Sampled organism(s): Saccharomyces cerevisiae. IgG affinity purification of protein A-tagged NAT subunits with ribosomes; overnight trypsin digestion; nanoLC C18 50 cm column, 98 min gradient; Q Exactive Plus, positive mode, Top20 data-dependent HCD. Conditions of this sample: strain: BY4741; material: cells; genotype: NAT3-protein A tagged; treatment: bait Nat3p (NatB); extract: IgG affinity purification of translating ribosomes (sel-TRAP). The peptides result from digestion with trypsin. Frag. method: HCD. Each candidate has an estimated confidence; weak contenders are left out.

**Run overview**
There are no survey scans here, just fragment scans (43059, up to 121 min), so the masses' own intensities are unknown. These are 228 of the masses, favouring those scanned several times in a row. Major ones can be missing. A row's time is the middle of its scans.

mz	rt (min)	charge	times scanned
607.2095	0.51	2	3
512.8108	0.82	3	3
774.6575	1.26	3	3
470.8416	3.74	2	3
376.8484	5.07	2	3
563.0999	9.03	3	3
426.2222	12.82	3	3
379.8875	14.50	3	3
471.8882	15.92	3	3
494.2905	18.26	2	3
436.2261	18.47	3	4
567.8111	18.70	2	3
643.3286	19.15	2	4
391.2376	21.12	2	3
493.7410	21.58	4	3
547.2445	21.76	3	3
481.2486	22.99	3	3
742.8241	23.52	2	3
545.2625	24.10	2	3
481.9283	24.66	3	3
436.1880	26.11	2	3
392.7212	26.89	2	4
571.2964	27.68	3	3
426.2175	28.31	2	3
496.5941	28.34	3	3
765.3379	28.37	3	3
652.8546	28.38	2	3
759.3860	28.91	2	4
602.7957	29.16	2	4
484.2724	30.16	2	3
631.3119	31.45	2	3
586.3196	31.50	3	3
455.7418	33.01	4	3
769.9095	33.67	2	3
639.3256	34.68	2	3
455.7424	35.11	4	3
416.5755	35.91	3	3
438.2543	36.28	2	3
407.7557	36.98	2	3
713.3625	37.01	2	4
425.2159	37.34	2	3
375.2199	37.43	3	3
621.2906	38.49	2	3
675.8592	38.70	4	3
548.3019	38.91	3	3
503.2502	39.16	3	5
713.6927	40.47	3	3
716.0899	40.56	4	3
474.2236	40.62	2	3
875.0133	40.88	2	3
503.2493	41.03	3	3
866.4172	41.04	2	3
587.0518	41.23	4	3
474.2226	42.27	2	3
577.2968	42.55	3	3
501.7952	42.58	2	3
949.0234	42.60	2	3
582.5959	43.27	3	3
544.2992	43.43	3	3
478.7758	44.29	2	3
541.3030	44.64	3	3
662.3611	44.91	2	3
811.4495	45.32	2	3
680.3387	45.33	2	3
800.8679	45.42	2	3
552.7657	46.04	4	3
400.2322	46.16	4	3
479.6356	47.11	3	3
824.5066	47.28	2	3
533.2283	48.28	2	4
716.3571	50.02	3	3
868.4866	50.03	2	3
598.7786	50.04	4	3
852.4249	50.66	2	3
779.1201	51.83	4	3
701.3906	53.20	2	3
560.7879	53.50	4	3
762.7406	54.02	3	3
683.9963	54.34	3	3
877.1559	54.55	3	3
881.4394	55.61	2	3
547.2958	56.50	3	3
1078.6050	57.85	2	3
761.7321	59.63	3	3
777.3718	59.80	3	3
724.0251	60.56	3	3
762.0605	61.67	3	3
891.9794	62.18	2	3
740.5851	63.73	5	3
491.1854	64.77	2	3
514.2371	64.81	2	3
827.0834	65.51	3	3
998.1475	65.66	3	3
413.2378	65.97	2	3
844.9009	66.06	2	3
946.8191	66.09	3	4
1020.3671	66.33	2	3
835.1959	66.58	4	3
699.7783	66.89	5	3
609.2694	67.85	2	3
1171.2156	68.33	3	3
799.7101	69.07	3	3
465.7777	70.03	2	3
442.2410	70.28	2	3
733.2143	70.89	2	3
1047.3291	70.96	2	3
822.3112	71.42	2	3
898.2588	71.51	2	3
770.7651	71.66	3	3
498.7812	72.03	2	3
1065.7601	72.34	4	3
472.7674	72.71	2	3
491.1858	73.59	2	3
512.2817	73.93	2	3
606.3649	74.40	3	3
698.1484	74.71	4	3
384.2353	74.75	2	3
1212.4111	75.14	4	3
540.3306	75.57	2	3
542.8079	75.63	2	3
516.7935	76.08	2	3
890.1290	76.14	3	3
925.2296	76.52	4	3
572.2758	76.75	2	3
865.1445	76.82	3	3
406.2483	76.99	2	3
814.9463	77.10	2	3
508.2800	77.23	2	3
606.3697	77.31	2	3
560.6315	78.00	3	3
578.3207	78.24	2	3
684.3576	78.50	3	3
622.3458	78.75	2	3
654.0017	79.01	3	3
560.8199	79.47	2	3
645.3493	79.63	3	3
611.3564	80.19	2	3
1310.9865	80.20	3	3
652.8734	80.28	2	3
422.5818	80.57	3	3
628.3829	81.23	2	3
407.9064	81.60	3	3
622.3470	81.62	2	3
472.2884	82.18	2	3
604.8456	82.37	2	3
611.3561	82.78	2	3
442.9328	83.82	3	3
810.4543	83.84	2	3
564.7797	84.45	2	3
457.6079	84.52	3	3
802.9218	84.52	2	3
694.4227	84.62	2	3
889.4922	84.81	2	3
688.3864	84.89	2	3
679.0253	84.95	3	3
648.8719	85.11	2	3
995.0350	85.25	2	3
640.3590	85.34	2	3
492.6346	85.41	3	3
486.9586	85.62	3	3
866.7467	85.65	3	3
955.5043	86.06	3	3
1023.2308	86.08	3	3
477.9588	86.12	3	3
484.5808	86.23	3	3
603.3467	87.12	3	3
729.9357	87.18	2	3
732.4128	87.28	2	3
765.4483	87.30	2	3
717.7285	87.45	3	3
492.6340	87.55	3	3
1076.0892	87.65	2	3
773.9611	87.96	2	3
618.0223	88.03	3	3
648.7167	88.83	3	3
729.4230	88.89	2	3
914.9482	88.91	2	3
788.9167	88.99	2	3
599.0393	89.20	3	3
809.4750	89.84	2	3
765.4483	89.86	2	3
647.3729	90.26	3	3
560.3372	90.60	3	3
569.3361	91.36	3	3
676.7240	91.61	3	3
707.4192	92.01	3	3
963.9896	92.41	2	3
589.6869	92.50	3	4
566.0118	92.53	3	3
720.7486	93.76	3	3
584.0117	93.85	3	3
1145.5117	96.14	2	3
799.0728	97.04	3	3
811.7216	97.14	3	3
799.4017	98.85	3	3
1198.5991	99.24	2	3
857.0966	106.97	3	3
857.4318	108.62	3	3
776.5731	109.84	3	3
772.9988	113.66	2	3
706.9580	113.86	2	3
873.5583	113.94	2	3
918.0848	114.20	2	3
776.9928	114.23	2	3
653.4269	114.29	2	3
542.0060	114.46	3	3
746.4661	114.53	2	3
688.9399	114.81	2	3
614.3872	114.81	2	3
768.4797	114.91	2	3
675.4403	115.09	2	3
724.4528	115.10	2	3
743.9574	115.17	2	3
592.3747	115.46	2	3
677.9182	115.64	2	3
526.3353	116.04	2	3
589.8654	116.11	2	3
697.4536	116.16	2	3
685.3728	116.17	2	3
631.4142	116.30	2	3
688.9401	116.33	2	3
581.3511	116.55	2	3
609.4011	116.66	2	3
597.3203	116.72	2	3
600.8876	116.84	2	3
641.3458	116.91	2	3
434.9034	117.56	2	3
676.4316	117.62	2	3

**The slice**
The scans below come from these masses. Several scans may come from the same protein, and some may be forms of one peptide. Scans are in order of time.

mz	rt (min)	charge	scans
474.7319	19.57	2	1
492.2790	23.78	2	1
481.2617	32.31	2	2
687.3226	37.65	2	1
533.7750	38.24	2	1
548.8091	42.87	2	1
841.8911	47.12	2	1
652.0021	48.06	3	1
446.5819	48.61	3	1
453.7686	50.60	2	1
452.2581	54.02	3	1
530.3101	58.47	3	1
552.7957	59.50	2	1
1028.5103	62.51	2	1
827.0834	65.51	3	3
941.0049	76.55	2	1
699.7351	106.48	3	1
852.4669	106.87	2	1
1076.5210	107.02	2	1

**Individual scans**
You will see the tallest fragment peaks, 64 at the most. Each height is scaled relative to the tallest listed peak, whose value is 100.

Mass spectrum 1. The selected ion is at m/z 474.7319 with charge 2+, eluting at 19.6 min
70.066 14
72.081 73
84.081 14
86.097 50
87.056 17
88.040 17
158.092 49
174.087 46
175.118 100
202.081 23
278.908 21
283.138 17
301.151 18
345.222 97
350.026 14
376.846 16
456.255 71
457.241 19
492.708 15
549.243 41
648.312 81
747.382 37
Peak assignments:
ion	m/z
immonium V	72.081
a(1)	87.056
y(1)-NH3	158.092
a(2)	174.087
y(1)	175.118
b(2)	202.081
b(3)-H2O	283.138
b(3)	301.151
y(4)	549.243
y(5)	648.312
y(6)	747.382
Leading candidate: NSVVNEMR
Confidence in the match: confident, 99%

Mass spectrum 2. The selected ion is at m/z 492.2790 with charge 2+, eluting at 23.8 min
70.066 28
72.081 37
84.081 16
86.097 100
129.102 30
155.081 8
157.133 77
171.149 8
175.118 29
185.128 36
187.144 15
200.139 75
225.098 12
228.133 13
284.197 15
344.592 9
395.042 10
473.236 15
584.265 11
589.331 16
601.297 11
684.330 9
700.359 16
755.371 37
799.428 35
Peak assignments:
ion	m/z
immonium P	70.066
immonium V	72.081
immonium K-NH3	84.081
immonium L/I	86.097
y(1)-H2O	129.102
int. GP	155.081
a(2)	157.133
b(2)	185.128
int. VQ-CO	200.139
int. VQ	228.133
b(3)	284.197
y(5)	473.236
y(6)-NH3	584.265
y(6)	601.297
y(7)	700.359
y(8)	799.428
Leading candidate: AIVVQGPDGK
Confidence in the match: fairly confident, 90%

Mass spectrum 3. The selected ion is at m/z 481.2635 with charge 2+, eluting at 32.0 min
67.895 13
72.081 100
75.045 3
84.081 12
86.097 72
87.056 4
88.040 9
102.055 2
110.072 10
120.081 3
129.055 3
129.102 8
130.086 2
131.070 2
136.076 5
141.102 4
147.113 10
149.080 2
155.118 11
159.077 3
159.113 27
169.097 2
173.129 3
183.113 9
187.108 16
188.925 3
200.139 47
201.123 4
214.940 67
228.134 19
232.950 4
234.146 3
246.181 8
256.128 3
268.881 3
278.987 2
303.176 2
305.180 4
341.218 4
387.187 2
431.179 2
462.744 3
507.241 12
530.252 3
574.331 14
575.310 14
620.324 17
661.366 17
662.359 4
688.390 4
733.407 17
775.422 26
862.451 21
Peak assignments:
ion	m/z
immonium V	72.081
immonium K-NH3	84.081
immonium L/I	86.097
immonium D	88.040
y(1)-H2O	129.102
y(1)-NH3	130.086
y(1)	147.113
a(2)	159.113
b(2)-H2O	169.097
int. SI-CO	173.129
int. SI-H2O	183.113
b(2)	187.108
int. SI	201.123
y(2)	246.181
b(3)-H2O	256.128
int. SIDD	431.179
y(5)	575.310
y(6)	688.390
y(7)	775.422
y(8)	862.451
Leading candidate: VSSIDDVVK
Confidence in the match: confident, 99%
Likely co-fragmented peptide: NLILSDASK, charge 2, m/z 480.77; its peaks: b(2) 228.134, y(2) 234.146, y(3) 305.180, b(3) 341.218, y(5) 507.241, y(6) 620.324, y(7) 733.407

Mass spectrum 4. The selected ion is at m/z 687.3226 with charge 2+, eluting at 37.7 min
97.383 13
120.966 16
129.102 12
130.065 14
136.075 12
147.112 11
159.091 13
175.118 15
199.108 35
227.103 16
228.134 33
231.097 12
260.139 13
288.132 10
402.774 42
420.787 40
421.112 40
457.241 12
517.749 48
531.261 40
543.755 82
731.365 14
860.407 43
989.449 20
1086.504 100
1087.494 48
Peak assignments:
ion	m/z
immonium W	159.091
y(1)	175.118
int. TP	199.108
int. PE	227.103
a(2)	260.139
b(2)	288.132
y(9)^2	543.755
y(6)	731.365
y(7)	860.407
y(8)	989.449
y(9)	1086.504
Leading candidate: WTPEEDQELAR
Confidence in the match: confident, 99%

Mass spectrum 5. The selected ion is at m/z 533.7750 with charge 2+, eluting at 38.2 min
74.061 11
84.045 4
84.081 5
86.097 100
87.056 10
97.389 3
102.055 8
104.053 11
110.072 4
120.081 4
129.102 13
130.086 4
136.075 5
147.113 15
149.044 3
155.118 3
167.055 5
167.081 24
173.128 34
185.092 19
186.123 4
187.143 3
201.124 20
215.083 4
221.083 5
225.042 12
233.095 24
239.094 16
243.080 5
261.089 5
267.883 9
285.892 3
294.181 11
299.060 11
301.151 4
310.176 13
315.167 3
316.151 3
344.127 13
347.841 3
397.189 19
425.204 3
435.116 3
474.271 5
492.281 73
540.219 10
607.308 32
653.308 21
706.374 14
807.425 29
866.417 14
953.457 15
Peak assignments:
ion	m/z
immonium K-NH3	84.081
immonium L/I	86.097
immonium N	87.056
y(1)-H2O	129.102
y(1)-NH3	130.086
immonium Y	136.075
y(1)	147.113
a(2)	173.128
b(2)	201.124
int. SNV	301.151
y(2)	310.176
b(3)	315.167
y(3)	425.204
y(5)	653.308
y(7)	866.417
y(8)	953.457
Leading candidate: ISNVLDDYK
Confidence in the match: confident, 99%

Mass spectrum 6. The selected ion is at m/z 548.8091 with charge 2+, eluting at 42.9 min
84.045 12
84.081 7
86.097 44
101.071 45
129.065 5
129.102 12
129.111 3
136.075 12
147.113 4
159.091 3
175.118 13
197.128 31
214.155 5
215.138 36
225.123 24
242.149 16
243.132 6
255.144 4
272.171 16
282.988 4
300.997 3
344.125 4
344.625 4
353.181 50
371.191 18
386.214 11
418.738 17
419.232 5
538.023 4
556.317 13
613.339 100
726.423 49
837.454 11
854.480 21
Peak assignments:
ion	m/z
immonium E-H2O	84.045
immonium L/I	86.097
immonium Q	101.071
immonium R	129.111
y(1)	175.118
int. LQ-CO	214.155
a(2)	215.138
b(2)-H2O	225.123
int. LQ	242.149
b(2)	243.132
y(2)-NH3	255.144
y(2)	272.171
b(3)-H2O	353.181
b(3)	371.191
y(3)	386.214
y(8)-NH3^2	419.232
y(5)	556.317
y(6)	613.339
y(7)	726.423
y(8)-NH3	837.454
y(8)	854.480
Leading candidate: ELQLGGLNPR
Confidence in the match: confident, 99%

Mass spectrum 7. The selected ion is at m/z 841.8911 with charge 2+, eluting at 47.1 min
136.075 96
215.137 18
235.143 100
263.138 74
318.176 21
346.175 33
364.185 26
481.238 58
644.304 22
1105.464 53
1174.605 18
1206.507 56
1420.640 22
Peak assignments:
ion	m/z
immonium Y	136.075
int. TL	215.137
a(2)	235.143
b(2)	263.138
y(3)	318.176
b(3)-H2O	346.175
b(3)	364.185
y(4)	481.238
y(5)	644.304
y(9)	1105.464
y(10)	1206.507
y(12)	1420.640
Leading candidate: VYTLTTDNMYYGNK
Confidence in the match: confident, 99%

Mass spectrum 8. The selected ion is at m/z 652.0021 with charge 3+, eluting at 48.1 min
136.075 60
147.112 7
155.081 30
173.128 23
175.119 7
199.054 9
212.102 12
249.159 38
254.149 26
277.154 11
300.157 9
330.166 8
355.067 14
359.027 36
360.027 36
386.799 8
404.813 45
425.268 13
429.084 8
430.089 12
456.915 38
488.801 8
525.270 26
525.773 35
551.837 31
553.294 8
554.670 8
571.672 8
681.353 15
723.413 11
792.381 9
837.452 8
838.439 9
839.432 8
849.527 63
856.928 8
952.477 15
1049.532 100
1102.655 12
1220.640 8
Peak assignments:
ion	m/z
immonium Y	136.075
y(1)	175.119
a(2)	249.159
b(2)	277.154
int. LEG	300.157
int. TDL	330.166
y(9)^2	525.270
y(6)	723.413
b(7)	792.381
y(7)	838.439
y(15)^2	839.432
y(8)	952.477
y(9)	1049.532
Leading candidate: IYTDLEGIPNDGSYIKR
Confidence in the match: fairly confident, 90%

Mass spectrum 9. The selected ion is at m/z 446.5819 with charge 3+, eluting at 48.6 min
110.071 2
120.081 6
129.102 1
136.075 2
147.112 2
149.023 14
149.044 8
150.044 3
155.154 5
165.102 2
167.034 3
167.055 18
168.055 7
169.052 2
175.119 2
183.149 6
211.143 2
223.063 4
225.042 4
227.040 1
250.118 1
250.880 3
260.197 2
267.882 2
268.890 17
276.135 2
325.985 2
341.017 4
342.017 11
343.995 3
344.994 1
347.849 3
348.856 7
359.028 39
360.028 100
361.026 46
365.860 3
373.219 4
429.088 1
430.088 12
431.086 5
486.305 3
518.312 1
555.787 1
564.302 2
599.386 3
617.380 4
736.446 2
Peak assignments: nothing assigned
Leading candidate: not identified

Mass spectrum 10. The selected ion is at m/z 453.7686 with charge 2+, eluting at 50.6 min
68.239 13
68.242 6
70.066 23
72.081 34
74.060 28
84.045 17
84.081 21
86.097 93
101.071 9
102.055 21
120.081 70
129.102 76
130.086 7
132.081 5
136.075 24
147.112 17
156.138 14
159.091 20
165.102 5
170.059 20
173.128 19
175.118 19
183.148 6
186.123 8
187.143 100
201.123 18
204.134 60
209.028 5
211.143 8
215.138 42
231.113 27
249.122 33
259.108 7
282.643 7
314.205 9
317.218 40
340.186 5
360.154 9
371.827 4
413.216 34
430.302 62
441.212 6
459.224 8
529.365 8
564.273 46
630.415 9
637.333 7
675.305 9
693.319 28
Peak assignments:
ion	m/z
immonium V	72.081
immonium T	74.060
immonium E-H2O	84.045
immonium K-NH3	84.081
immonium L/I	86.097
a(1)	102.055
immonium F	120.081
y(1)-H2O	129.102
y(1)-NH3	130.086
y(1)	147.112
int. TV-CO	173.128
y(2)-H2O	186.123
int. TV	201.123
y(2)	204.134
a(2)	249.122
b(2)-H2O	259.108
int. TVL	314.205
y(3)	317.218
b(3)-H2O	360.154
y(4)	430.302
b(4)-H2O	459.224
y(5)	529.365
y(6)	630.415
Leading candidate: EFTVLLGK
Confidence in the match: confident, 99%

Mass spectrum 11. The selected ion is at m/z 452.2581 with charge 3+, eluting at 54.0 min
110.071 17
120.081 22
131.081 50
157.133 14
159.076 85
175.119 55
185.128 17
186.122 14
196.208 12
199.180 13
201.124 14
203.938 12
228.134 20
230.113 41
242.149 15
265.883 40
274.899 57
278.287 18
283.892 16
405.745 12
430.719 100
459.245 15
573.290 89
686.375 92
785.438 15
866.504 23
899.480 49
Peak assignments:
ion	m/z
immonium H	110.071
immonium F	120.081
a(2)	131.081
int. AL-CO	157.133
b(2)	159.076
y(1)	175.119
int. AL	185.128
int. LN	228.134
b(3)	230.113
int. GAL	242.149
y(3)	459.245
y(4)	573.290
y(5)	686.375
y(6)	785.438
y(7)	899.480
Leading candidate: TGALLNVLNFHR
Confidence in the match: confident, 99%

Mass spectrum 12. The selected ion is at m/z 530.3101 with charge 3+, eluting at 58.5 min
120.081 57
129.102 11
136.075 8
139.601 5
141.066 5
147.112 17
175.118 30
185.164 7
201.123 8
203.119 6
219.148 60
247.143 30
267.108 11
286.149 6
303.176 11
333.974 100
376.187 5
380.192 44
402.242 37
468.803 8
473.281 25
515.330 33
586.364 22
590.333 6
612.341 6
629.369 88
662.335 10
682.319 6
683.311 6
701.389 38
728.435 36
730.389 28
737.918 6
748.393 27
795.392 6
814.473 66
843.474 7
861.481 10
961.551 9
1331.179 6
Peak assignments:
ion	m/z
y(1)	175.118
b(2)	267.108
y(2)-NH3	286.149
y(2)	303.176
b(3)	380.192
y(3)	402.242
y(4)	515.330
b(5)	590.333
y(5)-NH3	612.341
y(5)	629.369
y(6)	728.435
b(7)-H2O	730.389
b(7)	748.393
b(8)-H2O	843.474
b(8)	861.481
Leading candidate: EHIPLGTLVNLVQR
Confidence in the match: confident, 99%

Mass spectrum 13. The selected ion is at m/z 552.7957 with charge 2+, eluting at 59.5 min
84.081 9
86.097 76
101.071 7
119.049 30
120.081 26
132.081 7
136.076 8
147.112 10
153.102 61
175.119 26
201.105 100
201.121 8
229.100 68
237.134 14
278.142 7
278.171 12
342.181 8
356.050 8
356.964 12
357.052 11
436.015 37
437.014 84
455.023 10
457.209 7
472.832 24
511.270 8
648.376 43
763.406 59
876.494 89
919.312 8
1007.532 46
Peak assignments:
ion	m/z
immonium L/I	86.097
immonium F	120.081
y(1)	175.119
a(2)	201.105
b(2)	229.100
b(3)	342.181
b(4)	457.209
y(5)	648.376
y(6)	763.406
y(7)	876.494
y(8)	1007.532
Leading candidate: PMLDFNVIR
Confidence in the match: confident, 99%

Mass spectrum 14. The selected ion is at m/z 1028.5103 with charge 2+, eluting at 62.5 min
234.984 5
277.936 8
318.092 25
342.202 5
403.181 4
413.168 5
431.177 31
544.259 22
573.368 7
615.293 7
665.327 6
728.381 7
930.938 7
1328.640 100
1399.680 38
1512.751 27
Peak assignments:
ion	m/z
b(3)	318.092
int. DLI	342.202
a(4)	403.181
b(4)-H2O	413.168
b(4)	431.177
b(5)	544.259
y(5)	573.368
b(7)	728.381
y(12)	1328.640
y(13)	1399.680
y(14)	1512.751
Leading candidate: SDDLILAPEENNGDTALLR
Confidence in the match: fairly confident, 90%

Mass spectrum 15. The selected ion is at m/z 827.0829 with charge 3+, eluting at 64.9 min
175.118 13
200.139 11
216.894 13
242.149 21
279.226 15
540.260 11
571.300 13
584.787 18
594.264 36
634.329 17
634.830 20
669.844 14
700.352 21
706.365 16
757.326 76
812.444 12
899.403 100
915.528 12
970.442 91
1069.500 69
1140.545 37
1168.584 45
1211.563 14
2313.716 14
Peak assignments:
ion	m/z
y(1)	175.118
int. AVA	242.149
b(5)	571.300
b(11)^2	584.787
y(5)	594.264
b(12)^2	634.329
b(12)^2+i	634.830
b(13)^2	669.844
b(6)	700.352
y(6)	757.326
y(8)	899.403
y(9)	970.442
y(10)	1069.500
y(11)	1140.545
b(11)	1168.584
y(12)	1211.563
Leading candidate: KVDDIEPNSVAVAAVAAAYNSSMR selected as M+1
Confidence in the match: fairly confident, 90%

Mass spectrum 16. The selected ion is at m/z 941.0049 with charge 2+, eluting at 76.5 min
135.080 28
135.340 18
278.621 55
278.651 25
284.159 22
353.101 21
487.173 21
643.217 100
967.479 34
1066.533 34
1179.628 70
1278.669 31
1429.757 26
Peak assignments:
ion	m/z
int. PSV	284.159
y(9)	967.479
y(10)	1066.533
y(11)	1179.628
y(12)	1278.669
Leading candidate: FTAPSVVLVASELYEGAK
Confidence in the match: tentative, 60%

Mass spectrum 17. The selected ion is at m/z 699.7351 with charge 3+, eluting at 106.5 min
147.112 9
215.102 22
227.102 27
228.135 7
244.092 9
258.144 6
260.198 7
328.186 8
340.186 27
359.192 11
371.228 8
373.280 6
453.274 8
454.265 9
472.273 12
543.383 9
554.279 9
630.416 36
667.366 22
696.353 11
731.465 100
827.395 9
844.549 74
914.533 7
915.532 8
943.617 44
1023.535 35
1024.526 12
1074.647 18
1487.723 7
Peak assignments:
ion	m/z
y(1)	147.112
b(2)	215.102
int. PE	227.102
int. LN	228.135
int. NE	244.092
int. SGL	258.144
y(2)	260.198
b(3)	328.186
int. LPE	340.186
int. ITSG	359.192
int. SGLI	371.228
y(3)	373.280
y(5)	543.383
b(5)	554.279
y(6)	630.416
b(6)	667.366
int. PEILNE	696.353
y(7)	731.465
y(8)	844.549
y(9)	943.617
b(9)	1023.535
y(10)	1074.647
Leading candidate: VDLPEILNEMVITSGLILK
Confidence in the match: confident, 99%

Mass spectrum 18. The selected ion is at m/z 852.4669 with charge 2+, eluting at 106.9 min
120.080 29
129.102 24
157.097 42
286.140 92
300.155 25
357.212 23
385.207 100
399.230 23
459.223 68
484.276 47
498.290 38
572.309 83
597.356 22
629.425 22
Peak assignments:
ion	m/z
immonium F	120.080
a(2)	129.102
b(2)	157.097
b(3)	286.140
int. IAD	300.155
a(4)	357.212
b(4)	385.207
int. PVDF	459.223
b(5)	484.276
int. PVDFI	572.309
b(6)	597.356
Leading candidate: GVEVVLPVDFIIADAF
Confidence in the match: fairly confident, 85%

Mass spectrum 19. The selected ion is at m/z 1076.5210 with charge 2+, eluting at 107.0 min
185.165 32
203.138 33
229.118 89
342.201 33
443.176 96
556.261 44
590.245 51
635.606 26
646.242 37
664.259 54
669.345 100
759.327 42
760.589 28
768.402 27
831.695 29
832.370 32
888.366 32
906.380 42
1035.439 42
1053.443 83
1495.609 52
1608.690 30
Peak assignments:
ion	m/z
y(2)	203.138
int. VE	229.118
int. LVE	342.201
int. PSEE	443.176
int. PSEEI	556.261
b(7)-H2O	646.242
b(7)	664.259
int. PSEEIL	669.345
b(8)-H2O	759.327
b(9)-H2O	888.366
b(9)	906.380
b(10)-H2O	1035.439
b(10)	1053.443
b(14)	1495.609
b(15)	1608.690
Leading candidate: DFDGTGALEFPSEEILVEAL
Confidence in the match: fairly confident, 90%

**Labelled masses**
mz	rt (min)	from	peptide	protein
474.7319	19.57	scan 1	NSVVNEMR	CFT1
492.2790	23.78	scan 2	AIVVQGPDGK	CHS2
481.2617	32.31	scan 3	VSSIDDVVK	CFT1
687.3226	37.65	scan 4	WTPEEDQELAR	NSI1
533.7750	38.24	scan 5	ISNVLDDYK	CFT1
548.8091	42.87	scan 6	ELQLGGLNPR	CFT1
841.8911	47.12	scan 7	VYTLTTDNMYYGNK	CFT1
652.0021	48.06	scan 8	IYTDLEGIPNDGSYIKR	NSI1
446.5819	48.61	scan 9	unassigned	-
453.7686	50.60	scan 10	EFTVLLGK	NIC96
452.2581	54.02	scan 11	TGALLNVLNFHR	SIF2
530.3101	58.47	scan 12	EHIPLGTLVNLVQR	SIF2
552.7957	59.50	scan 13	PMLDFNVIR	CFT1
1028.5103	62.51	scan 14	SDDLILAPEENNGDTALLR	NSI1
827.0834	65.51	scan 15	KVDDIEPNSVAVAAVAAAYNSSMR selected as M+1	NSI1
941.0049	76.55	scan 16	FTAPSVVLVASELYEGAK (uncertain)	CFT1, if the peptide is right
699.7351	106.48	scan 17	VDLPEILNEMVITSGLILK	CFT1
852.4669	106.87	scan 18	GVEVVLPVDFIIADAF	PGK1
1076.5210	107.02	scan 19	DFDGTGALEFPSEEILVEAL	NPL3

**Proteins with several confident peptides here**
- Scans 1, 3, 5, 6, 7, 13 and 17: 7 peptides of Protein CFT1 (CFT1, Q06632). These scans cover residues 519-527, 693-711, 913-926, 934-942, 1012-1019, 1280-1289 and 1306-1314 of its 1357 residues. Scan 16 may belong here too.
- Scans 4, 8, 14 and 15: 4 peptides of RNA polymerase I termination factor (NSI1, Q12457). These scans cover residues 80-103, 208-224, 235-253 and 348-358 of its 570 residues.
- Scans 11 and 12: 2 peptides of SIR4-interacting protein SIF2 (SIF2, P38262). These scans cover residues 43-56 and 250-261 of its 535 residues.